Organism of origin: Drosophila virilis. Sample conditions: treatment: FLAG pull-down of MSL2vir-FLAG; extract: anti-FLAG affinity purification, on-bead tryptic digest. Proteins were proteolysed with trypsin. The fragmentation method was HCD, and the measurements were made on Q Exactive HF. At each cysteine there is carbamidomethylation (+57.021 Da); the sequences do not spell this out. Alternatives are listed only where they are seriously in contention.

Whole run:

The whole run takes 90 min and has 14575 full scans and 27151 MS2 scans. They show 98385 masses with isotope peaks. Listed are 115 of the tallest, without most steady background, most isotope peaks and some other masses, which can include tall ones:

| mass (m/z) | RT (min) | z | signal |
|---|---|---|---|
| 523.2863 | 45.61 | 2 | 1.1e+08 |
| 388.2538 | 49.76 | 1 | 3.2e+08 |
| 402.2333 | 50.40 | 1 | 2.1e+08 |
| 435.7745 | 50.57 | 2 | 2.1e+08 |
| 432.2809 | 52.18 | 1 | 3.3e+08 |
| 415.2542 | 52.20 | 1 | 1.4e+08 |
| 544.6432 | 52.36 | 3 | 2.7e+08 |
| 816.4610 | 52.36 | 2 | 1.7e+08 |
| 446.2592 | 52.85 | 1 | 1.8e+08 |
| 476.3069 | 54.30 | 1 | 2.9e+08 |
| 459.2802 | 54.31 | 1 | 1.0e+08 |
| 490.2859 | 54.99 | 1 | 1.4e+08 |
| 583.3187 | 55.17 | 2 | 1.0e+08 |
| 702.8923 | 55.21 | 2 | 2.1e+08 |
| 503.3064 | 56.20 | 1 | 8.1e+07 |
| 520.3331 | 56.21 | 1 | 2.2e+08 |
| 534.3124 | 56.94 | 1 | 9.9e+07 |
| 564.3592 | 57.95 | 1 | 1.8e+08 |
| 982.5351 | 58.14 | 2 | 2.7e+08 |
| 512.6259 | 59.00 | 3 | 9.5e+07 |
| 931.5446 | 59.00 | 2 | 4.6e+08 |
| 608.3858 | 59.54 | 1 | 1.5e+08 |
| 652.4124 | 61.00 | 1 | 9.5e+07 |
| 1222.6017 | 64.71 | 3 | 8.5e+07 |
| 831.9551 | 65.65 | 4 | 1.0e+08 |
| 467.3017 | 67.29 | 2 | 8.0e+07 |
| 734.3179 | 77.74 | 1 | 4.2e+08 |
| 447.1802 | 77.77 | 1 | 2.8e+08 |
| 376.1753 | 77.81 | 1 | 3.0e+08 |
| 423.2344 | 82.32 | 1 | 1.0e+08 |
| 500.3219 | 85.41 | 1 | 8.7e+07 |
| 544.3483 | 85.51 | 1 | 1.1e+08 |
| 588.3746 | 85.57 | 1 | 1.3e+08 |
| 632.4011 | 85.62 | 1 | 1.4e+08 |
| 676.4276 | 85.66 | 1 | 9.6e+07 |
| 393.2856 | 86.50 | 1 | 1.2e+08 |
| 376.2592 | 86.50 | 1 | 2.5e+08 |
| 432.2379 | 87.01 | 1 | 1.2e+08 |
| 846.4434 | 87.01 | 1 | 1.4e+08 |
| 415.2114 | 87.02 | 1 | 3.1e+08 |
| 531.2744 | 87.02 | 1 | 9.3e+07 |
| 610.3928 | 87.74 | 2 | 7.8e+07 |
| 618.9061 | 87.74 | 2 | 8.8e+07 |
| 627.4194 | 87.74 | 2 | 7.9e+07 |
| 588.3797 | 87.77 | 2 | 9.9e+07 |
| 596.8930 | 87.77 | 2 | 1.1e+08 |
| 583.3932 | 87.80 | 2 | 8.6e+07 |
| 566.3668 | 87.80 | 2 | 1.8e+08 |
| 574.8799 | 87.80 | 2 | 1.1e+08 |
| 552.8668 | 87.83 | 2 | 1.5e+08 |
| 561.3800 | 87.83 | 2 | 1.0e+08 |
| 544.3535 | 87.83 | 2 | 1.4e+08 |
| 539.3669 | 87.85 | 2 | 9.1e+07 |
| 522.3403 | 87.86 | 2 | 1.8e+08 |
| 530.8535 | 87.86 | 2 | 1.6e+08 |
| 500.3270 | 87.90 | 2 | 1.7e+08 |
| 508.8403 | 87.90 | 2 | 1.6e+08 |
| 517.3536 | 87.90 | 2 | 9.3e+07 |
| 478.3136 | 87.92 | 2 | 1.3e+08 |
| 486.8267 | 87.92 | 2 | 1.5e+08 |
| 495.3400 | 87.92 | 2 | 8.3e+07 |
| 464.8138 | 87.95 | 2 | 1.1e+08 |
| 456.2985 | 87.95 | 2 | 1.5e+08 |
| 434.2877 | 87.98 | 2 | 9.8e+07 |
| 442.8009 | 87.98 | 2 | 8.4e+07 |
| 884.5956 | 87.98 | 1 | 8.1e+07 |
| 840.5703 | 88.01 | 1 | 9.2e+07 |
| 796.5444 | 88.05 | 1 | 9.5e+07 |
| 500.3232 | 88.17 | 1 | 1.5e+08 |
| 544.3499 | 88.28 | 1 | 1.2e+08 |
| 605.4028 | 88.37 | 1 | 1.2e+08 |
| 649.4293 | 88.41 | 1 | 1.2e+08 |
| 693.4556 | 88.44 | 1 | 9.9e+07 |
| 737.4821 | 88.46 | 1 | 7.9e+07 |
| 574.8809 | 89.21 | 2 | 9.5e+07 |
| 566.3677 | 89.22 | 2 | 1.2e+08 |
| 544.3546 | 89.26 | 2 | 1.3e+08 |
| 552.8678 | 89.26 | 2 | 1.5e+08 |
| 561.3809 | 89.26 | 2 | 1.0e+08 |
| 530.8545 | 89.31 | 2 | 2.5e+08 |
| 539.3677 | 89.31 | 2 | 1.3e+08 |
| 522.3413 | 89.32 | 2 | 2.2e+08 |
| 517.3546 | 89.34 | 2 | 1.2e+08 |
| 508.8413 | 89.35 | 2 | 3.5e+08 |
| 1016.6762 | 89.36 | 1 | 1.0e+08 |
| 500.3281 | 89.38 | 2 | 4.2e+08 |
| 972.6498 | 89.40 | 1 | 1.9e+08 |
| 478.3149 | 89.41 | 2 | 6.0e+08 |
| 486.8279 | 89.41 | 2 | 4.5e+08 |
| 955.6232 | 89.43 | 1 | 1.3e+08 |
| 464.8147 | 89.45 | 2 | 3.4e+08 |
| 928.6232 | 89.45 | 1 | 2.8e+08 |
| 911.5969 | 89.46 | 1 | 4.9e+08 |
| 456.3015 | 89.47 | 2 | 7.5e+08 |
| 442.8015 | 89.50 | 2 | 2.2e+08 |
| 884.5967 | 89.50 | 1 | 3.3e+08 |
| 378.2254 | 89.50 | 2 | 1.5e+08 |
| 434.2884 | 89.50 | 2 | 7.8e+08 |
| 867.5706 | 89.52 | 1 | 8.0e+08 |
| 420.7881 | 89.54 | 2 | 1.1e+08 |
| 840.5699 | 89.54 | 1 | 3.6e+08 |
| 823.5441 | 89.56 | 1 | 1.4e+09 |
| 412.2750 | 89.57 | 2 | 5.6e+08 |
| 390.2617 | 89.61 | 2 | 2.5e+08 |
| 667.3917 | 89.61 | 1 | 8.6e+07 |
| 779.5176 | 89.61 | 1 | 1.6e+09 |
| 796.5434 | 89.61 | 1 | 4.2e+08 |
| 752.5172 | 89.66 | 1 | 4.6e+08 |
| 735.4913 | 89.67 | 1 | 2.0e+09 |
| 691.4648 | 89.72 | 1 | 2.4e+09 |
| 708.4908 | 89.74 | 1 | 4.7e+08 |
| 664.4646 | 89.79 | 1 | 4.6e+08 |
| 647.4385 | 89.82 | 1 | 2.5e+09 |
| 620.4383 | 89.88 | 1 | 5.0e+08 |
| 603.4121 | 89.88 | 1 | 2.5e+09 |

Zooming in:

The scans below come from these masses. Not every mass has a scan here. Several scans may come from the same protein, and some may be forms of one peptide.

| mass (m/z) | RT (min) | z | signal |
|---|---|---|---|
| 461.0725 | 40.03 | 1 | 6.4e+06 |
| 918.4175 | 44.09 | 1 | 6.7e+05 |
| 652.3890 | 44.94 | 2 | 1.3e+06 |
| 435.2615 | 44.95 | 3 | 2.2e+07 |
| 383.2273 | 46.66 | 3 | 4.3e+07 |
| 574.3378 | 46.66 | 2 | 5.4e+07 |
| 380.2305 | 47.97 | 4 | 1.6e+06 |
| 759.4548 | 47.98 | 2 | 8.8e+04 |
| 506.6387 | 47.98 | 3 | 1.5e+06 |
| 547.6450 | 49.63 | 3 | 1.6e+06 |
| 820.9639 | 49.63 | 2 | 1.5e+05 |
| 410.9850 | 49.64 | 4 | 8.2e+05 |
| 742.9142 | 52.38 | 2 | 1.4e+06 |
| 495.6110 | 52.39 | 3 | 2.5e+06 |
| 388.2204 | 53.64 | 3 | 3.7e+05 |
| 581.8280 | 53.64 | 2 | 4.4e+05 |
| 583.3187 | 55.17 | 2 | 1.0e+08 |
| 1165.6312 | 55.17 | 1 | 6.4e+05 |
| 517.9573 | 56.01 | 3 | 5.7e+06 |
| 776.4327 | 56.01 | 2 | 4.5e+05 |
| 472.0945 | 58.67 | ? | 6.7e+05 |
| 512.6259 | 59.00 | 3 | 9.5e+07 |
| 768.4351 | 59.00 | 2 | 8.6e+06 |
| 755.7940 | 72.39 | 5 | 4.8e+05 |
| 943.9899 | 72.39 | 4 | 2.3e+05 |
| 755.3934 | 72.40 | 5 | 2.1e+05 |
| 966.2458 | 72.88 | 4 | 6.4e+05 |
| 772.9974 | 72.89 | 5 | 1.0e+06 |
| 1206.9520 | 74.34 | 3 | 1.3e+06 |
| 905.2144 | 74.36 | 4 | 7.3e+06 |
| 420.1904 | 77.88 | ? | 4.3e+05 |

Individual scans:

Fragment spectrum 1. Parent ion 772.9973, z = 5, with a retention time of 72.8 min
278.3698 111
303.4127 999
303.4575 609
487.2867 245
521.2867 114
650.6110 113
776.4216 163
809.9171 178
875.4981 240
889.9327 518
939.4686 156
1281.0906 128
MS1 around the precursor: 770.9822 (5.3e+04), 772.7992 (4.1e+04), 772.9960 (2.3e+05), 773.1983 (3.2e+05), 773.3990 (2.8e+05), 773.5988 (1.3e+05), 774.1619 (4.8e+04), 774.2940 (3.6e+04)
Possible peptides: {"IQELNSGIGELRQLLSCAVCCQLLNDPYKPKDK picked at isotope +1": 0.60, "other": 0.40}
Identified fragments:
487.2867	y4
776.4216	b14++
809.9171	y13++
875.4981	y7
889.9327	y14++
939.4686	y15++

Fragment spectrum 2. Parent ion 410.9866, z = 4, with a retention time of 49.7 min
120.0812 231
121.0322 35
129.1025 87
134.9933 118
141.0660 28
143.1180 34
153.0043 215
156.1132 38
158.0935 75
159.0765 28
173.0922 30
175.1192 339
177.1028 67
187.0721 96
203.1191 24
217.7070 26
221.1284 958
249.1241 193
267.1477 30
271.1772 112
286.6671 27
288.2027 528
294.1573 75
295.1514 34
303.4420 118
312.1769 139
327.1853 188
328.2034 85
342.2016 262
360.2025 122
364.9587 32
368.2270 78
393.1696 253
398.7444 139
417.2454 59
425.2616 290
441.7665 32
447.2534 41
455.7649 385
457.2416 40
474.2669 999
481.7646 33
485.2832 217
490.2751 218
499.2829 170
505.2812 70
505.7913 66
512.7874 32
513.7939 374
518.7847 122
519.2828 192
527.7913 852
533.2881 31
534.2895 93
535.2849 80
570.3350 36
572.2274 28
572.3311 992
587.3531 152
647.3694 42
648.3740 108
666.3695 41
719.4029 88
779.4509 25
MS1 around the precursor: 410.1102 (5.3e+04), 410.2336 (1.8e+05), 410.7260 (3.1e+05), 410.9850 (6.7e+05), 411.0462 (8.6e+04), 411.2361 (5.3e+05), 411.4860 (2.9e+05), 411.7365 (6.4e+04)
Possible peptides: {"RRIQELNSGIGELR": 0.99}
Identified fragments:
158.0935	y1-NH3
159.0765	GE-CO internal
175.1192	y1
187.0721	GE internal
271.1772	y2-NH3
288.2027	y2
342.2016	b5++
398.7444	b6++
417.2454	y3
447.2534	b7-NH3++
455.7649	b7++
457.2416	y4-NH3
474.2669	y4
490.2751	b8-H2O++
499.2829	b8++
518.7847	b9-H2O++
519.2828	b9-NH3++
527.7913	b9++
535.2849	y10-H2O++
587.3531	y5
666.3695	b5-NH3
779.4509	b6-NH3

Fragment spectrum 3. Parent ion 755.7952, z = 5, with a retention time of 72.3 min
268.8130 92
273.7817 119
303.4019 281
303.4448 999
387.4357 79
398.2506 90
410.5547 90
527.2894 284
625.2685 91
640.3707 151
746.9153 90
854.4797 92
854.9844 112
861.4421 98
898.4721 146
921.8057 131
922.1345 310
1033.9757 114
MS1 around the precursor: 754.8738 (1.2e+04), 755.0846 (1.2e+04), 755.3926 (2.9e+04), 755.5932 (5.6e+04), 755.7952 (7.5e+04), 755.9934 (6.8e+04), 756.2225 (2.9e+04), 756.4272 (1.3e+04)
Possible peptides: {"RIQELNSGIGELRQLLSCAVCCQLLNDPYKPK picked at isotope +2": 0.60, "other": 0.40}
Identified fragments:
398.2506	b3
527.2894	b4
640.3707	b5
854.4797	b15++
854.9844	b15++ M+1
861.4421	y7
898.4721	b8

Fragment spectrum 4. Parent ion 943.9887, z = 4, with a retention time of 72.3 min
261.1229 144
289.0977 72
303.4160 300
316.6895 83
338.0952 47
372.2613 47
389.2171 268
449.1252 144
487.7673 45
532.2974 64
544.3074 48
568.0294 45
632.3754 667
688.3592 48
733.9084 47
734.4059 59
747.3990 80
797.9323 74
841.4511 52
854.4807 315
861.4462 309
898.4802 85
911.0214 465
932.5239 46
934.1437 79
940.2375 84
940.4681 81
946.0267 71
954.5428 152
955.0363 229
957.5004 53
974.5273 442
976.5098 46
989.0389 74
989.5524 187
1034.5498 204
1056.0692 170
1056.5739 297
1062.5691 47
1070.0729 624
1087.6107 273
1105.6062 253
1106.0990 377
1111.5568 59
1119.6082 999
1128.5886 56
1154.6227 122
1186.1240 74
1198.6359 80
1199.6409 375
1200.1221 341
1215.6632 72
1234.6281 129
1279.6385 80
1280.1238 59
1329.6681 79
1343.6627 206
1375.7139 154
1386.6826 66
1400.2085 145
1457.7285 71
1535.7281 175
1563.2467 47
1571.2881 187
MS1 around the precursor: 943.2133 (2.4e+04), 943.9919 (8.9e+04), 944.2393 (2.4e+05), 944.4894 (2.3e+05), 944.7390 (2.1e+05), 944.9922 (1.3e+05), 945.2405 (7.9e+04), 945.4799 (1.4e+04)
Possible peptides: {"RIQELNSGIGELRQLLSCAVCCQLLNDPYKPK": 0.99}
Identified fragments:
261.1229	PY internal
289.0977	CQ internal
316.6895	y5++
372.2613	y3
389.2171	PYK internal
449.1252	CCQ internal
487.7673	y8++
532.2974	b14+++
544.3074	y9++
632.3754	y5
688.3592	y11++
733.9084	b13++
734.4059	b13++ M+1
747.3990	y6
797.9323	b14++
841.4511	b7
854.4807	b15++
861.4462	y7
898.4802	b8
911.0214	b16++
946.0267	b17-NH3++
954.5428	b17++
955.0363	b17++ M+1
957.5004	y8-NH3
974.5273	y8
1034.5498	b18++
1070.0729	b19++
1087.6107	y9
1119.6082	b20++
1198.6359	y10-NH3
1199.6409	b21++
1215.6632	y10
1279.6385	b22++
1280.1238	y21-NH3++
1343.6627	b23++
1375.7139	y11
1400.2085	b24++
1457.7285	y25-H2O++
1535.7281	y12
1571.2881	b27++

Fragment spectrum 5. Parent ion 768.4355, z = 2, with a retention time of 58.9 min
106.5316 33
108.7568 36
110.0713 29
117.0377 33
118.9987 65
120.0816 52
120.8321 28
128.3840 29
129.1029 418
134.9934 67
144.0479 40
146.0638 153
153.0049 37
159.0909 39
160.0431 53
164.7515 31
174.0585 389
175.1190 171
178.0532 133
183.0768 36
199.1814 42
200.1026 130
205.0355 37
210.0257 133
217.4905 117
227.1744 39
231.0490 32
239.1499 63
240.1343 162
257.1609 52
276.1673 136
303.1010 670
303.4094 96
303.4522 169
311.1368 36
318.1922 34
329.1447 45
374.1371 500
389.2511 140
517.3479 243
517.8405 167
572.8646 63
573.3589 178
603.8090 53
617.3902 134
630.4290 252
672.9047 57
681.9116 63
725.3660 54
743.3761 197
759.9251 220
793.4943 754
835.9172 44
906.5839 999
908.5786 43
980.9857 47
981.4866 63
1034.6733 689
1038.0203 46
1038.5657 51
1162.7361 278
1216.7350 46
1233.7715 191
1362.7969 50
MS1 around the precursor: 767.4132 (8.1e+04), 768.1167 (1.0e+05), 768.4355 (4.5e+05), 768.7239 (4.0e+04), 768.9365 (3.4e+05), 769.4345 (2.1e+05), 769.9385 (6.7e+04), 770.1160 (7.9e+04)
Possible peptides: {"[Acetyl]-MEAQKLYIKITR": 0.99}
Identified fragments:
146.0638	a1
174.0585	b1
175.1190	y1
200.1026	AQ internal
257.1609	QK internal
276.1673	y2
303.1010	b2
311.1368	EAQ-H2O internal
329.1447	EAQ internal
374.1371	b3
389.2511	y3
517.3479	y4
517.8405	y8++
572.8646	y9-H2O++
573.3589	y9-NH3++
617.3902	y10++
630.4290	y5
672.9047	y11-H2O++
681.9116	y11++
725.3660	b6-H2O
743.3761	b6
759.9251	precursor-NH3++
793.4943	y6
906.5839	y7
1034.6733	y8
1162.7361	y9
1216.7350	y10-NH3
1233.7715	y10

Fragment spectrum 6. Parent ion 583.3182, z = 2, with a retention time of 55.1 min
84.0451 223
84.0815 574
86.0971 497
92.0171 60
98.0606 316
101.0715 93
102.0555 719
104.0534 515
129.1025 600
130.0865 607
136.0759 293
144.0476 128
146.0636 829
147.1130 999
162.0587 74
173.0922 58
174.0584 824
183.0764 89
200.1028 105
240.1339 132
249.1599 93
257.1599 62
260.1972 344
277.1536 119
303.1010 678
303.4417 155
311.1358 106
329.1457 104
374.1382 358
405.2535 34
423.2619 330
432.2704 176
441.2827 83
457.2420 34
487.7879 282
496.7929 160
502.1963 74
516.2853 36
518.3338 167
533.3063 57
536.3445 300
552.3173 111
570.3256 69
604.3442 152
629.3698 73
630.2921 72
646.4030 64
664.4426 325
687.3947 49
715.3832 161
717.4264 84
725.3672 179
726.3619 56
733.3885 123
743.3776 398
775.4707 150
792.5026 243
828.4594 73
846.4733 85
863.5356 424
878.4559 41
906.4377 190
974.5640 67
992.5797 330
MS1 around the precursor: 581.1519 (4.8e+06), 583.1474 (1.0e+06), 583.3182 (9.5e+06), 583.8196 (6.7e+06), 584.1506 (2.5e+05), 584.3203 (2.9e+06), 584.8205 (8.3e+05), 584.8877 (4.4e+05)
Compared with scan 5, the neutral mass is about 370.23 Da lighter. Shared peaks include scan 5's b1, b2, b3 and b6. Shifted by that mass: scan 5's y4 to 147.1130 (y1 here), y5 to 260.1972 (y2 here), y6 to 423.2619 (y3 here), y7 to 536.3445 (y4 here), y8 to 664.4426 (y5 here).
Possible peptides: {"[Acetyl]-MEAQKLYIK": 0.99}
Identified fragments:
84.0451	imm E-H2O
84.0815	imm K-NH3
86.0971	imm L/I
101.0715	imm Q
102.0555	imm E
104.0534	imm M
129.1025	y1-H2O
130.0865	y1-NH3
136.0759	imm Y
146.0636	a1
147.1130	y1
174.0584	b1
200.1028	AQ internal
249.1599	LY-CO internal
257.1599	QK internal
260.1972	y2
277.1536	LY internal
303.1010	b2
311.1358	EAQ-H2O internal
329.1457	EAQ internal
374.1382	b3
423.2619	y3
432.2704	y7++
441.2827	AQKL internal
457.2420	EAQK internal
487.7879	y8-H2O++
496.7929	y8++
502.1963	b4
518.3338	y4-H2O
533.3063	QKLY internal
536.3445	y4
630.2921	b5
664.4426	y5
715.3832	a6
725.3672	b6-H2O
743.3776	b6
775.4707	y6-NH3
792.5026	y6
863.5356	y7
906.4377	b7
974.5640	y8-H2O
992.5797	y8

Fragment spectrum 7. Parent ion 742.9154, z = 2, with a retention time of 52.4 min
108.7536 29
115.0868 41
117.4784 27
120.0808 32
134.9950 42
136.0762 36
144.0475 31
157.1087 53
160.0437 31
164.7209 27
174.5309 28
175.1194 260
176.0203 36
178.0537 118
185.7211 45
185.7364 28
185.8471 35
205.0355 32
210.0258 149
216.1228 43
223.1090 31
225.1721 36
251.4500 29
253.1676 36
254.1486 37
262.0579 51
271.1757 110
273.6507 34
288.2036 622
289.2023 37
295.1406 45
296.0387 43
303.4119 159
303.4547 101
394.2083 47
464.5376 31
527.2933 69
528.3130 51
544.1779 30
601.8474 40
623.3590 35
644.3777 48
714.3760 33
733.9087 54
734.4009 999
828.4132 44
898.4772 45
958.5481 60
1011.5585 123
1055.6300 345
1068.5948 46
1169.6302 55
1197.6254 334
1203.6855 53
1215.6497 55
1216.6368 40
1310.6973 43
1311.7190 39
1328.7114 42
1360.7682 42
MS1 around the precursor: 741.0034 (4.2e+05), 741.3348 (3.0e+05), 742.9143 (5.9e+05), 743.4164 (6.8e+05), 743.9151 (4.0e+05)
Possible peptides: {"RIQELNSGIGELR": 0.99}
Identified fragments:
157.1087	y1-H2O
175.1194	y1
253.1676	b2-NH3
271.1757	y2-NH3
288.2036	y2
527.2933	b4
623.3590	b5-NH3
644.3777	y6
714.3760	y7-NH3
733.9087	precursor-H2O++
734.4009	precursor-NH3++
828.4132	y8-NH3
898.4772	b8
958.5481	y9
1011.5585	b9
1068.5948	b10
1169.6302	a11
1197.6254	b11
1215.6497	y11
1310.6973	b12
1328.7114	y12

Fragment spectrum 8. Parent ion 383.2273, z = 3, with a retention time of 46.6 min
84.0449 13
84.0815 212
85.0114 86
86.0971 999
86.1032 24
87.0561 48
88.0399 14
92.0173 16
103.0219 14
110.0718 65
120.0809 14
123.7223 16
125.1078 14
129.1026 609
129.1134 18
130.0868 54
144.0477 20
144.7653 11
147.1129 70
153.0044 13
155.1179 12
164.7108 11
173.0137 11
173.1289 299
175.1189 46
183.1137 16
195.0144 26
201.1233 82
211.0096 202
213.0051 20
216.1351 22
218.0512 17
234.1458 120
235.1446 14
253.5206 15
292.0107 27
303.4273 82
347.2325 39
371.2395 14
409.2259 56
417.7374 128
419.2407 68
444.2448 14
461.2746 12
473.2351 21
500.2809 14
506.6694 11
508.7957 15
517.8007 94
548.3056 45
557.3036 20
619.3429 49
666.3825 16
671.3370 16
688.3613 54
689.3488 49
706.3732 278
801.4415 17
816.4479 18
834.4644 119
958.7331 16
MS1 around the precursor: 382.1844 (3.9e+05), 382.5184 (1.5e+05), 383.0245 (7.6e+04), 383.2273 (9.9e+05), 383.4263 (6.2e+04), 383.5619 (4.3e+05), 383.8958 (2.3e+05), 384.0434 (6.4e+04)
Possible peptides: {"LSLKSASNLSK": 0.99}
Identified fragments:
84.0815	imm K-NH3
86.0971	imm L/I
87.0561	imm N
129.1026	y1-H2O
130.0868	y1-NH3
147.1129	y1
173.1289	a2
183.1137	b2-H2O
201.1233	b2
216.1351	y2-H2O
234.1458	y2
347.2325	y3
409.2259	y8-NH3++
417.7374	y8++
444.2448	y4-NH3
461.2746	y4
508.7957	y10-H2O++
517.8007	y10++
548.3056	y5
619.3429	y6
688.3613	y7-H2O
689.3488	y7-NH3
706.3732	y7
801.4415	b8
816.4479	y8-H2O
834.4644	y8

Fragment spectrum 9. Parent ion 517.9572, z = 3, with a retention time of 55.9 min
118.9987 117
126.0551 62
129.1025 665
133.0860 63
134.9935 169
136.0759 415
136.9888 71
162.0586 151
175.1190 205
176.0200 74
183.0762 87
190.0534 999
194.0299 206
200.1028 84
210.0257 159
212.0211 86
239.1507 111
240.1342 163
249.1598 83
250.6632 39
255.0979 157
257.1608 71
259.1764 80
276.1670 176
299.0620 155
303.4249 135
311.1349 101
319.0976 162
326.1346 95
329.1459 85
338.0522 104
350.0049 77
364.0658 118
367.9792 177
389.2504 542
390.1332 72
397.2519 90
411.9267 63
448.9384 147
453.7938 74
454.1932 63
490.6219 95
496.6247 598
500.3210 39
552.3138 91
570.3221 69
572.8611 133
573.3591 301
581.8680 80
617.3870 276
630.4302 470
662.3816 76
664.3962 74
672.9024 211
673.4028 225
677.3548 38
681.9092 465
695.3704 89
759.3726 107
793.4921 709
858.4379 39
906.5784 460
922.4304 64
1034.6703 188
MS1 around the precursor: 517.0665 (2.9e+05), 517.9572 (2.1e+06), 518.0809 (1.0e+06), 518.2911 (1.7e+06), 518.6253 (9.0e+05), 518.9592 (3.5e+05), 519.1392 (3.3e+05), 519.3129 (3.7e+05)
Compared with scan 5, this peptide measures about 15.99 Da heavier. The peaks in common include that scan's y2, y3, y5, y6, y7, y8, y10++ and y11++. Shifted by that mass: scan 5's b1 to 190.0534, b2 to 319.0976, b3 to 390.1332, b6 to 759.3726.
Possible peptides: {"[Acetyl]-M[Oxidation]EAQKLYIKITR": 0.99}
Identified fragments:
136.0759	imm Y
162.0586	a1
175.1190	y1
190.0534	b1
200.1028	AQ internal
250.6632	y4-NH3++
255.0979	b2-CH4SO
257.1608	QK internal
259.1764	y4++
276.1670	y2
311.1349	EAQ-H2O internal
319.0976	b2
326.1346	b3-CH4SO
329.1459	EAQ internal
389.2504	y3
390.1332	b3
397.2519	y6++
411.9267	y10+++
453.7938	y7++
454.1932	b4-CH4SO
496.6247	precursor-CH4SO+++
500.3210	y4-NH3
572.8611	y9-H2O++
573.3591	y9-NH3++
581.8680	y9++
617.3870	y10++
630.4302	y5
672.9024	y11-H2O++
673.4028	y11-NH3++
681.9092	y11++
695.3704	b6-CH4SO
759.3726	b6
793.4921	y6
858.4379	b7-CH4SO
906.5784	y7
922.4304	b7
1034.6703	y8

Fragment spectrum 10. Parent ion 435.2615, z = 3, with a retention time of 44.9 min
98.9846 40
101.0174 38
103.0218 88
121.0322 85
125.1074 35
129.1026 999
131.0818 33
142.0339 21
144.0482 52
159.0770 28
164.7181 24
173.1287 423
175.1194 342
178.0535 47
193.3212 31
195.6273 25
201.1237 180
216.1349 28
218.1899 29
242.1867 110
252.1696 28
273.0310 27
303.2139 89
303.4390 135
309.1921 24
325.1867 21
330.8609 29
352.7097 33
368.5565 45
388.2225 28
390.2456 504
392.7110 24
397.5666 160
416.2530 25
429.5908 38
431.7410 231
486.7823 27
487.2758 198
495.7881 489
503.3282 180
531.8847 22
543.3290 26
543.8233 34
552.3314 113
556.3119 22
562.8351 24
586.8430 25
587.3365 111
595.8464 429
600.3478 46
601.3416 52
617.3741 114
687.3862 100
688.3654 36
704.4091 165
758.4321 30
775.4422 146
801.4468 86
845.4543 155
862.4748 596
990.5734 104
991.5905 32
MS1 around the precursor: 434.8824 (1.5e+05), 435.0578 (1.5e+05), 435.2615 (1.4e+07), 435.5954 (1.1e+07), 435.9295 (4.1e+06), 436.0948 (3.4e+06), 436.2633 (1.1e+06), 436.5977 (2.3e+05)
Compared with scan 8, this peptide measures about 156.10 Da heavier. The peaks in common include that scan's b2 and b8. Moved by the same mass: that scan's y1 to 303.2139 (y2 here), y2 to 390.2456 (y3 here), y3 to 503.3282 (y4 here), y4 to 617.3741 (y5 here), y5 to 704.4091 (y6 here).
Possible peptides: {"LSLKSASNLSKR": 0.99}
Identified fragments:
131.0818	SA-CO internal
159.0770	SA internal
173.1287	a2
175.1194	y1
195.6273	y3++
201.1237	b2
216.1349	KS internal
242.1867	LK internal
252.1696	y4++
303.2139	y2
309.1921	y5++
330.8609	y9+++
352.7097	y6++
368.5565	y10+++
388.2225	y7++
390.2456	y3
392.7110	b8-NH3++
397.5666	y11+++
416.2530	SLKS internal
429.5908	precursor-NH3+++
431.7410	y8++
486.7823	y9-H2O++
487.2758	y9-NH3++
495.7881	y9++
503.3282	y4
543.3290	y10-H2O++
543.8233	y10-NH3++
552.3314	y10++
586.8430	y11-H2O++
587.3365	y11-NH3++
595.8464	y11++
600.3478	y5-NH3
617.3741	y5
687.3862	y6-NH3
704.4091	y6
775.4422	y7
801.4468	b8
845.4543	y8-NH3
862.4748	y8
990.5734	y9

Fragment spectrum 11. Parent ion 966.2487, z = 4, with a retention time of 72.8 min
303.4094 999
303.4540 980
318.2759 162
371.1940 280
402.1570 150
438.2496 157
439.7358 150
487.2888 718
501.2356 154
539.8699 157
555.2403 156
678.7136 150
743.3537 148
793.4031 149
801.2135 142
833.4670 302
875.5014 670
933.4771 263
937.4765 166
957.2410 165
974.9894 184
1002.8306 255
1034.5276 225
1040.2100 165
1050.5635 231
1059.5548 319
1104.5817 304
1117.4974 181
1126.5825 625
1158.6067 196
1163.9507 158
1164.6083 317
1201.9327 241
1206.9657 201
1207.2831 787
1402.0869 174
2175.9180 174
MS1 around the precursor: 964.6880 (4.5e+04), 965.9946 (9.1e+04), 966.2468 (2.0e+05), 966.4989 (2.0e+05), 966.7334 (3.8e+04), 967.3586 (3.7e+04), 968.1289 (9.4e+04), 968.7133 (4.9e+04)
Possible peptides: {"IQELNSGIGELRQLLSCAVCCQLLNDPYKPKDK picked at isotope +2": 0.45, "IQELN[Deamidated]SGIGELRQLLSCAVCCQLLNDPYKPKDK picked at isotope +1": 0.15, "other": 0.40}
The extra dalton could be deamidation or an isotope peak.
Identified fragments (best match):
371.1940	b3
487.2888	y4
875.5014	y7
937.4765	y32++++
974.9894	y16++
1040.2100	y26+++
1104.5817	y9

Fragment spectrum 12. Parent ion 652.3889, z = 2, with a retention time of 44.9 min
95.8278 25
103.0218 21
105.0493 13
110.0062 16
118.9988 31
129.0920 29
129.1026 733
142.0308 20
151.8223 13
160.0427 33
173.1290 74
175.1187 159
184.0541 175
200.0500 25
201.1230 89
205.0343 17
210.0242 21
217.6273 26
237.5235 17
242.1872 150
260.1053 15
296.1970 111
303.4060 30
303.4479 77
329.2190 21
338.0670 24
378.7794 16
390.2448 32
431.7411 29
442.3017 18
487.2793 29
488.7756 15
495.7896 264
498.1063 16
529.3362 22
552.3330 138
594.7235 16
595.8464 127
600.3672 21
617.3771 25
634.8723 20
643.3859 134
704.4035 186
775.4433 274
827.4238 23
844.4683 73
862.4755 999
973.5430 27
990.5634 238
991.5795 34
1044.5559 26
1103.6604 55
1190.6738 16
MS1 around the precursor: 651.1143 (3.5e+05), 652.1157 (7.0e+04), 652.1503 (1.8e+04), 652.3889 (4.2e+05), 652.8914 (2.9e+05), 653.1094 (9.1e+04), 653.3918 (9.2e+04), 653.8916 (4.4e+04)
Same neutral mass as scan 10, in a different charge state and at about the same time. Recurring here: scan 10's y6, y7, y8, y8++, y9, y9++, y10++ and y11++.
Possible peptides: {"LSLKSASNLSKR": 0.99}
Identified fragments:
173.1290	a2
175.1187	y1
201.1230	b2
242.1872	LK internal
296.1970	b3-H2O
329.2190	SLK internal
390.2448	y3
431.7411	y8++
442.3017	b4
487.2793	y9-NH3++
495.7896	y9++
529.3362	b5
552.3330	y10++
595.8464	y11++
600.3672	b6
617.3771	y5
643.3859	precursor-H2O++
704.4035	y6
775.4433	y7
844.4683	y8-H2O
862.4755	y8
973.5430	y9-NH3
990.5634	y9
1103.6604	y10
1190.6738	y11

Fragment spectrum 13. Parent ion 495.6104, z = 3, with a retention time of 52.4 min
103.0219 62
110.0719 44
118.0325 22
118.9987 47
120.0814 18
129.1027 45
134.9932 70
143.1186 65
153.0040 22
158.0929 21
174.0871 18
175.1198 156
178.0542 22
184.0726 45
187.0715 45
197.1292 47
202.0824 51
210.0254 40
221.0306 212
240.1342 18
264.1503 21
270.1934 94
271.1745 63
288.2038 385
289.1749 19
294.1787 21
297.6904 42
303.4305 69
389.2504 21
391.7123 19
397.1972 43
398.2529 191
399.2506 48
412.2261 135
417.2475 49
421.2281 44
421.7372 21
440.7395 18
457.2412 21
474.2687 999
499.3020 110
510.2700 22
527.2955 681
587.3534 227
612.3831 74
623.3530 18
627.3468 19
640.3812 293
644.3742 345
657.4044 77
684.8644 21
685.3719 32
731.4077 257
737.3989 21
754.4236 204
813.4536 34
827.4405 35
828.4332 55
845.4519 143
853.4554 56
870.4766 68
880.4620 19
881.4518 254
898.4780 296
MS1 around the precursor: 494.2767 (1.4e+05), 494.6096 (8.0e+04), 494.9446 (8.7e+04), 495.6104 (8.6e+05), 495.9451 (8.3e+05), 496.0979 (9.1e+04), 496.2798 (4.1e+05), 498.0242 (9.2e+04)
Same neutral mass as scan 7, in a different charge state and at about the same time. Shared peaks include that scan's b4, b8, y1, y2 and y6.
Possible peptides: {"RIQELNSGIGELR": 0.99}
Identified fragments:
158.0929	y1-NH3
174.0871	NS-CO internal
175.1198	y1
184.0726	NS-H2O internal
187.0715	GE internal
202.0824	NS internal
264.1503	b4++
270.1934	b2
271.1745	y2-NH3
288.2038	y2
294.1787	y5++
398.2529	b3
412.2261	b7-H2O++
417.2475	y3
421.2281	b7++
440.7395	b8-H2O++
457.2412	y4-NH3
474.2687	y4
499.3020	a4
510.2700	b4-NH3
527.2955	b4
587.3534	y5
612.3831	a5
623.3530	b5-NH3
627.3468	y6-NH3
640.3812	b5
644.3742	y6
731.4077	y7
737.3989	b6-NH3
754.4236	b6
827.4405	y8-H2O
845.4519	y8
870.4766	a8
880.4620	b8-H2O
881.4518	b8-NH3
898.4780	b8

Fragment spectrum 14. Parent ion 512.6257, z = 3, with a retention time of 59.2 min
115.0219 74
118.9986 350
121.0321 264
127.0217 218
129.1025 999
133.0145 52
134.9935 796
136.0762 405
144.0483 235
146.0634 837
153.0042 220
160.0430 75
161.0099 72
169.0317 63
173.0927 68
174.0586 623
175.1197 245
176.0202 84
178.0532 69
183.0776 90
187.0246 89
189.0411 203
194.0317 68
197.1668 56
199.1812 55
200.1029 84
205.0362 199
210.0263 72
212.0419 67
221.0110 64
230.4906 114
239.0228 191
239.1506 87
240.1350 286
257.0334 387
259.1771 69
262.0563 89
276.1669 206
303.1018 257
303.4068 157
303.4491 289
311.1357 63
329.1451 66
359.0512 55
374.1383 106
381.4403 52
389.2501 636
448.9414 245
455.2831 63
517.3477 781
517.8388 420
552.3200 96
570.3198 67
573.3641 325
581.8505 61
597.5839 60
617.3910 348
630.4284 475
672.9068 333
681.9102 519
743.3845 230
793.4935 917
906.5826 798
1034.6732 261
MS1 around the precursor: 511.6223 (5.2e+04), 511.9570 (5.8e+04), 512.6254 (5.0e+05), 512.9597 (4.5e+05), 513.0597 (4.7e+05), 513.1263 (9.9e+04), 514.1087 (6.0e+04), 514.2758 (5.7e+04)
The same neutral mass as scan 5, at another charge and at about the same time. Recurring here: that scan's y4, y5, y6, y7, y8, y8++, y10++ and y11++.
Possible peptides: {"[Acetyl]-MEAQKLYIKITR": 0.99}
Identified fragments:
136.0762	imm Y
146.0634	a1
174.0586	b1
175.1197	y1
200.1029	AQ internal
259.1771	y4++
276.1669	y2
303.1018	b2
311.1357	EAQ-H2O internal
329.1451	EAQ internal
374.1383	b3
389.2501	y3
517.3477	y4
517.8388	y8++
617.3910	y10++
630.4284	y5
672.9068	y11-H2O++
681.9102	y11++
743.3845	b6
793.4935	y6
906.5826	y7
1034.6732	y8

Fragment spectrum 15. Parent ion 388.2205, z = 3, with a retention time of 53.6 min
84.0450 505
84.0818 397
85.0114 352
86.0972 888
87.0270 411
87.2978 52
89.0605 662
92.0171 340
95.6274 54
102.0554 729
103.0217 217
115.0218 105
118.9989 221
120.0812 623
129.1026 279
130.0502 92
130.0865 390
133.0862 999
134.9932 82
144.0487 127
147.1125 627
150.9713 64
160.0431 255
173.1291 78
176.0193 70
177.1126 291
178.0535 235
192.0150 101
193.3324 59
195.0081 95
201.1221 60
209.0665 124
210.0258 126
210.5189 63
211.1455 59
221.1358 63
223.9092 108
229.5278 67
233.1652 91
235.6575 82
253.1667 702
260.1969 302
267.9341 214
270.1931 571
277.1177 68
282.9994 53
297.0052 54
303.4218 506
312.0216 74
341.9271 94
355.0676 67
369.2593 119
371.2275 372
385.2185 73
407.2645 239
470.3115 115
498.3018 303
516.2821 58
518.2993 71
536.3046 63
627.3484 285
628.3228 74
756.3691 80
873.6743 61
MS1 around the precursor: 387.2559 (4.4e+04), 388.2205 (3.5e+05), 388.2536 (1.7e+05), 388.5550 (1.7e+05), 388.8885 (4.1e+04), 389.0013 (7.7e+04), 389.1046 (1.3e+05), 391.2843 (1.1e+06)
Possible peptides: {"LRVEEEFLK": 0.99}
Identified fragments:
84.0450	imm E-H2O
84.0818	imm K-NH3
86.0972	imm L/I
102.0554	imm E
120.0812	imm F
129.1026	y1-H2O
130.0865	y1-NH3
147.1125	y1
253.1667	b2-NH3
260.1969	y2
270.1931	b2
369.2593	b3
385.2185	RVE internal
407.2645	y3
498.3018	b4
516.2821	y8-H2O++
518.2993	y4-H2O
536.3046	y4
627.3484	b5

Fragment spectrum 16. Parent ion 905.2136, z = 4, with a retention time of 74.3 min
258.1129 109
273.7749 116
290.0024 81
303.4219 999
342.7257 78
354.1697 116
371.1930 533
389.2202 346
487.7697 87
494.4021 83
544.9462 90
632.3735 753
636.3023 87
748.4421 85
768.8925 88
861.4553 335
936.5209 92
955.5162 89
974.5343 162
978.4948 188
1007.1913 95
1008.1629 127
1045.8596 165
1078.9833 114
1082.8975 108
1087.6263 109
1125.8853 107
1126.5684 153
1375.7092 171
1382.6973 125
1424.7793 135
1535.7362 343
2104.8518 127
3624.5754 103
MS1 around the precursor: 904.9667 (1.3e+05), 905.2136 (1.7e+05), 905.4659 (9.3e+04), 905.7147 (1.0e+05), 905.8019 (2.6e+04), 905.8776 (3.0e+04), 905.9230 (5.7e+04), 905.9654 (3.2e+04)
Possible peptides: {"IQELNSGIGELRQLLSCAVCCQLLNDPYKPK picked at isotope +1": 0.80, "IQELN[Deamidated]SGIGELRQLLSCAVCCQLLNDPYKPK": 0.05}
The extra dalton could be deamidation or an isotope peak.
Identified fragments (best match):
354.1697	b3-NH3
371.1930	b3
389.2202	PYK internal
487.7697	y8++
632.3735	y5
861.4553	y7
974.5343	y8
1007.1913	y26+++
1082.8975	y28+++
1087.6263	y9
1125.8853	y29+++
1375.7092	y11
1535.7362	y12

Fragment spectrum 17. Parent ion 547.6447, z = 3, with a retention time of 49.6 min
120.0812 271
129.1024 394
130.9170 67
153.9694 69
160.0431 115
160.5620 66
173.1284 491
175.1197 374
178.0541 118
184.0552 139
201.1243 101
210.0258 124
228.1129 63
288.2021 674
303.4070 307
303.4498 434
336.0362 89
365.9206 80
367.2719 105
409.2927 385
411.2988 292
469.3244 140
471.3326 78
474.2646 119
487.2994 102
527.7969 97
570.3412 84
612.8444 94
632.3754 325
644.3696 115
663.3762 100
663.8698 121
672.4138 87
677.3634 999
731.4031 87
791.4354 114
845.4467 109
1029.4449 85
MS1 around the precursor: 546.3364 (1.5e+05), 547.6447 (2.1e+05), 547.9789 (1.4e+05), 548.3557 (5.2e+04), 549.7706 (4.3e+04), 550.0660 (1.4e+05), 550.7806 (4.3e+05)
Same neutral mass as scan 2, in a different charge state and at about the same time. Shared peaks include scan 2's b9++, y1, y2 and y4.
Possible peptides: {"RRIQELNSGIGELR": 0.99}
Identified fragments:
175.1197	y1
288.2021	y2
474.2646	y4
527.7969	b9++
612.8444	b11++
644.3696	y6
677.3634	b12++
731.4031	y7
845.4467	y8

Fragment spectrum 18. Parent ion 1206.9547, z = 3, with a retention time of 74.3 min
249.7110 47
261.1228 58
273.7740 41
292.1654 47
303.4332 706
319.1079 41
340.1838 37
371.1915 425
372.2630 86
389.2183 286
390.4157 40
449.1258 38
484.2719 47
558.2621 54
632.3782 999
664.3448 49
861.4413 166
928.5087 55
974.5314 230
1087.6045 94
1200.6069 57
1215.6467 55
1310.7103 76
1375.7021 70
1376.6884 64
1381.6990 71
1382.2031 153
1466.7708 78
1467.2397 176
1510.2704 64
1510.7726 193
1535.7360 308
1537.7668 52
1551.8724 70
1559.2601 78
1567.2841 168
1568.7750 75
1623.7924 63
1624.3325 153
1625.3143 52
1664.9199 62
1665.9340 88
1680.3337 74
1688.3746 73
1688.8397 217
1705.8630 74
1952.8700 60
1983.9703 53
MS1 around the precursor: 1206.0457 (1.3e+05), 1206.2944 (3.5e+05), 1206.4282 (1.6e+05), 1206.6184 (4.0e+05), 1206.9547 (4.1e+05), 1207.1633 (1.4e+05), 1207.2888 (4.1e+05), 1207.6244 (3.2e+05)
Possible peptides: {"IQELNSGIGELRQLLSCAVCCQLLNDPYKPK picked at isotope +2": 0.95}
Identified fragments:
261.1228	PY internal
292.1654	YK internal
319.1079	SCA internal
371.1915	b3
372.2630	y3
389.2183	PYK internal
449.1258	CCQ internal
484.2719	b4
632.3782	y5
861.4413	y7
974.5314	y8
1087.6045	y9
1200.6069	precursor-NH3+++
1310.7103	b12
1375.7021	y11
1381.6990	y23++
1382.2031	y23++ M+1
1466.7708	y25++
1510.2704	y26++
1510.7726	y26++ M+1
1535.7360	y12
1551.8724	b14
1567.2841	y27++
1664.9199	b15
1665.9340	b15 M+1
1688.3746	y29++
1688.8397	y14-NH3
1705.8630	y14
1952.8700	y16

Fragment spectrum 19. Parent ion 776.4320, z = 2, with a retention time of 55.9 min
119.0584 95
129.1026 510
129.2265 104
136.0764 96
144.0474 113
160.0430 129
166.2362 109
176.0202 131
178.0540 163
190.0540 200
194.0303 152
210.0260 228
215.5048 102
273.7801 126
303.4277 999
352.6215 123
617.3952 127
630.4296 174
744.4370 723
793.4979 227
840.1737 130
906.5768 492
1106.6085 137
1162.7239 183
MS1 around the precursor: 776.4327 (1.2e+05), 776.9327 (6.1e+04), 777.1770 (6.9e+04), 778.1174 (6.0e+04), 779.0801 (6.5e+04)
Same neutral mass as scan 9, in a different charge state and at about the same time. Recurring here: that scan's b1, y5, y6, y7 and y10++.
Possible peptides: {"[Acetyl]-M[Oxidation]EAQKLYIKITR": 0.99}
Identified fragments:
136.0764	imm Y
190.0540	b1
617.3952	y10++
630.4296	y5
744.4370	precursor-CH4SO++
793.4979	y6
906.5768	y7
1162.7239	y9

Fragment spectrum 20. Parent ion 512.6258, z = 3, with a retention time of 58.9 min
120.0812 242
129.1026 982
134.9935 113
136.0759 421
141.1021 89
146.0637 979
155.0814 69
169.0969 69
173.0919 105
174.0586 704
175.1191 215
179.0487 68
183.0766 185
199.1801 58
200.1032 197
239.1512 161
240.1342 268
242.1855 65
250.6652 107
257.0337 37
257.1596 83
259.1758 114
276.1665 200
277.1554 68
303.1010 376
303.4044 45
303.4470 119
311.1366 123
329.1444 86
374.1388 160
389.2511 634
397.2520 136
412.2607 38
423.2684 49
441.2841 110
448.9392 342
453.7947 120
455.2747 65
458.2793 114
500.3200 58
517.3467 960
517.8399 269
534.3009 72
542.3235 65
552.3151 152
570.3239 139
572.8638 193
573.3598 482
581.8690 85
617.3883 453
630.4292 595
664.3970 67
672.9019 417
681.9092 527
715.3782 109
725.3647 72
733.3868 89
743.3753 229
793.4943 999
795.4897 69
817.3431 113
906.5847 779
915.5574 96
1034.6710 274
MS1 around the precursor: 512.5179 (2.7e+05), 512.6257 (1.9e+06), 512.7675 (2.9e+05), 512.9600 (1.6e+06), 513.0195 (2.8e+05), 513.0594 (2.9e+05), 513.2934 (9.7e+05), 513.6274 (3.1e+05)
Same precursor as scan 14 and at about the same time. Recurring here: that scan's y4++, y5, y6, y7, y8, y8++, y10++ and y11++.
Possible peptides: {"[Acetyl]-MEAQKLYIKITR": 0.99}
Identified fragments:
136.0759	imm Y
146.0637	a1
174.0586	b1
175.1191	y1
200.1032	AQ internal
242.1855	KL internal
250.6652	y4-NH3++
257.1596	QK internal
259.1758	y4++
276.1665	y2
277.1554	LY internal
303.1010	b2
311.1366	EAQ-H2O internal
329.1444	EAQ internal
374.1388	b3
389.2511	y3
397.2520	y6++
441.2841	AQKL internal
453.7947	y7++
500.3200	y4-NH3
517.3467	y4
517.8399	y8++
572.8638	y9-H2O++
573.3598	y9-NH3++
581.8690	y9++
617.3883	y10++
630.4292	y5
672.9019	y11-H2O++
681.9092	y11++
715.3782	a6
725.3647	b6-H2O
743.3753	b6
793.4943	y6
906.5847	y7
1034.6710	y8

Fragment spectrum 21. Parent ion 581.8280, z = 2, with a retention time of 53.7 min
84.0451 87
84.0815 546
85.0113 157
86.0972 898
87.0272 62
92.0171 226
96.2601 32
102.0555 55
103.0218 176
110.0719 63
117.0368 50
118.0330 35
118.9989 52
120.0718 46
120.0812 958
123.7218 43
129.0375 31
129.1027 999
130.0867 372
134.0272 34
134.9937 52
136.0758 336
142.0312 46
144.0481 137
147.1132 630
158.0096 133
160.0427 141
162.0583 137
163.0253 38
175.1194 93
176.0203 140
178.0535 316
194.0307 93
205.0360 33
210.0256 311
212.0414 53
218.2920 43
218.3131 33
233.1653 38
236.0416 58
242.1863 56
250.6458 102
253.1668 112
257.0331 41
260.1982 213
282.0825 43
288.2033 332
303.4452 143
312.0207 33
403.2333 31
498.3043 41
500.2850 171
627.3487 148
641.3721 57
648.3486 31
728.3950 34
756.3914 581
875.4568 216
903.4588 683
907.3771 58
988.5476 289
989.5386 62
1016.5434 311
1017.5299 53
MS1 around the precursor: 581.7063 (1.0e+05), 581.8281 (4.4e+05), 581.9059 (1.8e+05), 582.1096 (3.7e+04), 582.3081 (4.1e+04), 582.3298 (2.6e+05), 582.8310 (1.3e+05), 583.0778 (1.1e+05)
Same neutral mass as scan 15, at another charge and at about the same time. The peaks in common include scan 15's b4, b5, y1 and y2.
Possible peptides: {"LRVEEEFLK": 0.98}
Identified fragments:
84.0451	imm E-H2O
84.0815	imm K-NH3
86.0972	imm L/I
102.0555	imm E
120.0812	imm F
129.1027	y1-H2O
130.0867	y1-NH3
147.1132	y1
242.1863	y2-H2O
253.1668	b2-NH3
260.1982	y2
498.3043	b4
627.3487	b5
728.3950	a6
756.3914	b6
875.4568	y7-H2O
903.4588	b7
988.5476	a8
1016.5434	b8

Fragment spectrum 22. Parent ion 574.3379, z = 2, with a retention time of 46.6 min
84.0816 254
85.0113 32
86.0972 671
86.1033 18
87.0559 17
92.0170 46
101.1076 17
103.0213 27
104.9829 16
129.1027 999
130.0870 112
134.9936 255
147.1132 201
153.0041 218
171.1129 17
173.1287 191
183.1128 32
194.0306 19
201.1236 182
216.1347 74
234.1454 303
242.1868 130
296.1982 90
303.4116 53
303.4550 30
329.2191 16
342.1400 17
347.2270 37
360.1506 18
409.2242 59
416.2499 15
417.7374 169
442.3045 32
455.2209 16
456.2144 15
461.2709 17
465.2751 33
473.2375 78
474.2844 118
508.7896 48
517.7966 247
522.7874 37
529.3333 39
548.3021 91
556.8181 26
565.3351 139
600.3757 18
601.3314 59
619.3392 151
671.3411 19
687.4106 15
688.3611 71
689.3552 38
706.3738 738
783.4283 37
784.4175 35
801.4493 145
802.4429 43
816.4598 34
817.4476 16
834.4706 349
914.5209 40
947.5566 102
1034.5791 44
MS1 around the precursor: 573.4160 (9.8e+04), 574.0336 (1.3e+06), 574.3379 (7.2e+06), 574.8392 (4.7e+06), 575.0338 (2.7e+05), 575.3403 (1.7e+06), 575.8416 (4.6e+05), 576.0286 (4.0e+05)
Same neutral mass as scan 8, in a different charge state and at about the same time. Shared peaks include that scan's y3, y4, y5, y6, y7, y8, y8++ and y10++.
Possible peptides: {"LSLKSASNLSK": 0.99}
Identified fragments:
84.0816	imm K-NH3
86.0972	imm L/I
87.0559	imm N
101.1076	imm K
129.1027	y1-H2O
130.0870	y1-NH3
147.1132	y1
173.1287	a2
183.1128	b2-H2O
201.1236	b2
216.1347	y2-H2O
234.1454	y2
242.1868	LK internal
296.1982	b3-H2O
329.2191	y3-H2O
347.2270	y3
360.1506	SASN internal
409.2242	y8-NH3++
416.2499	SLKS internal
417.7374	y8++
442.3045	b4
461.2709	y4
465.2751	y9-H2O++
474.2844	y9++
508.7896	y10-H2O++
517.7966	y10++
529.3333	b5
548.3021	y5
565.3351	precursor-H2O++
600.3757	b6
601.3314	y6-H2O
619.3392	y6
687.4106	b7
688.3611	y7-H2O
689.3552	y7-NH3
706.3738	y7
783.4283	b8-H2O
784.4175	b8-NH3
801.4493	b8
816.4598	y8-H2O
817.4476	y8-NH3
834.4706	y8
914.5209	b9
947.5566	y9
1034.5791	y10

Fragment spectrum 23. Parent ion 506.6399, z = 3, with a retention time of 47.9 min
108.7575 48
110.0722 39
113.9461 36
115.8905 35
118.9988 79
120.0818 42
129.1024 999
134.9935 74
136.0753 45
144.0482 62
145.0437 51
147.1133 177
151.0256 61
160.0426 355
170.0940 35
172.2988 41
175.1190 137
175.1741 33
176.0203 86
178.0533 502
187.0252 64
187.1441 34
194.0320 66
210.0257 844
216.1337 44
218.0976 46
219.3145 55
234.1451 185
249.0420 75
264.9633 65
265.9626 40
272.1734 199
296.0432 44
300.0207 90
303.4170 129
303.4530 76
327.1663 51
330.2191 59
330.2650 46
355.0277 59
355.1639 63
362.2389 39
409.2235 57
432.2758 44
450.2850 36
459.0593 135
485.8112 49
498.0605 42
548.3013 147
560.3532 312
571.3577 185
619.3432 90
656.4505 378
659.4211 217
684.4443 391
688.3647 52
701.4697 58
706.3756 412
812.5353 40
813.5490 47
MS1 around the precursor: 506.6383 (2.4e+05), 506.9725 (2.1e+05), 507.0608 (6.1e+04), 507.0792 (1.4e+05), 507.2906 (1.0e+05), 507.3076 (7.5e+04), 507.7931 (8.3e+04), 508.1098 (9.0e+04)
Against scan 22, this peptide measures about 370.24 Da heavier. Shared peaks include scan 22's y1, y2, y5, y6 and y7. Moved by the same mass: that scan's b2 to 571.3577 (b5 here), b4 to 812.5353 (b7 here).
Possible peptides: {"ITRLSLKSASNLSK": 0.99}
Identified fragments:
129.1024	y1-H2O
147.1133	y1
187.1441	a2
216.1337	y2-H2O
234.1451	y2
409.2235	y8-NH3++
450.2850	b8++
485.8112	b9++
548.3013	y5
571.3577	b5
619.3432	y6
656.4505	a6
684.4443	b6
688.3647	y7-H2O
706.3756	y7
812.5353	b7

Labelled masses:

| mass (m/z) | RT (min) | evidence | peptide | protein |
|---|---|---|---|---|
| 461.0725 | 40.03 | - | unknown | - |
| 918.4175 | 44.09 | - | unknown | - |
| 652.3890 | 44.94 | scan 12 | LSLKSASNLSKR | Dvir\msl-2 |
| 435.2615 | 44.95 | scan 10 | LSLKSASNLSKR | Dvir\msl-2 |
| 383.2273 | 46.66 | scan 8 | LSLKSASNLSK | Dvir\msl-2 |
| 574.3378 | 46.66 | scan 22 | LSLKSASNLSK | Dvir\msl-2 |
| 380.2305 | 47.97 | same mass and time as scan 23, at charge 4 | ITRLSLKSASNLSK | Dvir\msl-2 |
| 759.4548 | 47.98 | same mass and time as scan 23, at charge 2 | ITRLSLKSASNLSK | Dvir\msl-2 |
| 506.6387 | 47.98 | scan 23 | ITRLSLKSASNLSK | Dvir\msl-2 |
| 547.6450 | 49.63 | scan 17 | RRIQELNSGIGELR | Dvir\msl-2 |
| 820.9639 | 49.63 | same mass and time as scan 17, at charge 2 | RRIQELNSGIGELR | Dvir\msl-2 |
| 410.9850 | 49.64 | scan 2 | RRIQELNSGIGELR | Dvir\msl-2 |
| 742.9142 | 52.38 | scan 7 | RIQELNSGIGELR | Dvir\msl-2 |
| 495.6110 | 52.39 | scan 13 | RIQELNSGIGELR | Dvir\msl-2 |
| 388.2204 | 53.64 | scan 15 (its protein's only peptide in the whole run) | LRVEEEFLK | PAT complex subunit CCDC47 (B4LRU5) (rests on one peptide) |
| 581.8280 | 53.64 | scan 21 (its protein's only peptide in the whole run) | LRVEEEFLK | PAT complex subunit CCDC47 (B4LRU5) (rests on one peptide) |
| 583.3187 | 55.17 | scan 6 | [Acetyl]-MEAQKLYIK | Dvir\msl-2 |
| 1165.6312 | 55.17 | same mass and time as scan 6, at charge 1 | [Acetyl]-MEAQKLYIK | Dvir\msl-2 |
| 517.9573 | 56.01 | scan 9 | [Acetyl]-M[Oxidation]EAQKLYIKITR | Dvir\msl-2 |
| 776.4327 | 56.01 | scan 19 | [Acetyl]-M[Oxidation]EAQKLYIKITR | Dvir\msl-2 |
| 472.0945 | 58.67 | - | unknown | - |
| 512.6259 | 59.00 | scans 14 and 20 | [Acetyl]-MEAQKLYIKITR | Dvir\msl-2 |
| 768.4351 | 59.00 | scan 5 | [Acetyl]-MEAQKLYIKITR | Dvir\msl-2 |
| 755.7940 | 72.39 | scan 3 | RIQELNSGIGELRQLLSCAVCCQLLNDPYKPK picked at isotope +2 (uncertain) | Dvir\msl-2, if the peptide is right |
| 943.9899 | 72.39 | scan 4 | RIQELNSGIGELRQLLSCAVCCQLLNDPYKPK | Dvir\msl-2 |
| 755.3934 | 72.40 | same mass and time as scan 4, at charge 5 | RIQELNSGIGELRQLLSCAVCCQLLNDPYKPK | Dvir\msl-2 |
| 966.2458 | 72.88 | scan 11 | IQELNSGIGELRQLLSCAVCCQLLNDPYKPKDK picked at isotope +2 (only a guess) | Dvir\msl-2, if the peptide is right |
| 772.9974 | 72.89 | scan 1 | IQELNSGIGELRQLLSCAVCCQLLNDPYKPKDK picked at isotope +1 (uncertain) | Dvir\msl-2, if the peptide is right |
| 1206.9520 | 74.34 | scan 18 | IQELNSGIGELRQLLSCAVCCQLLNDPYKPK picked at isotope +2 | Dvir\msl-2 |
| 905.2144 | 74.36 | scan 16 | IQELNSGIGELRQLLSCAVCCQLLNDPYKPK picked at isotope +1 (uncertain) | Dvir\msl-2 |
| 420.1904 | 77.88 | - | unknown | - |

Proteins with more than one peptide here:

- Scans 2, 4, 5, 6, 7, 8, 9, 10, 12, 13, 14, 16, 17, 18, 19, 20, 22 and 23: 9 peptides of Msl-2, isoform A (Dvir\msl-2, B4LSG7). These scans cover residues 1-56 of its 812 residues. Scans 1, 3 and 11 may belong here too.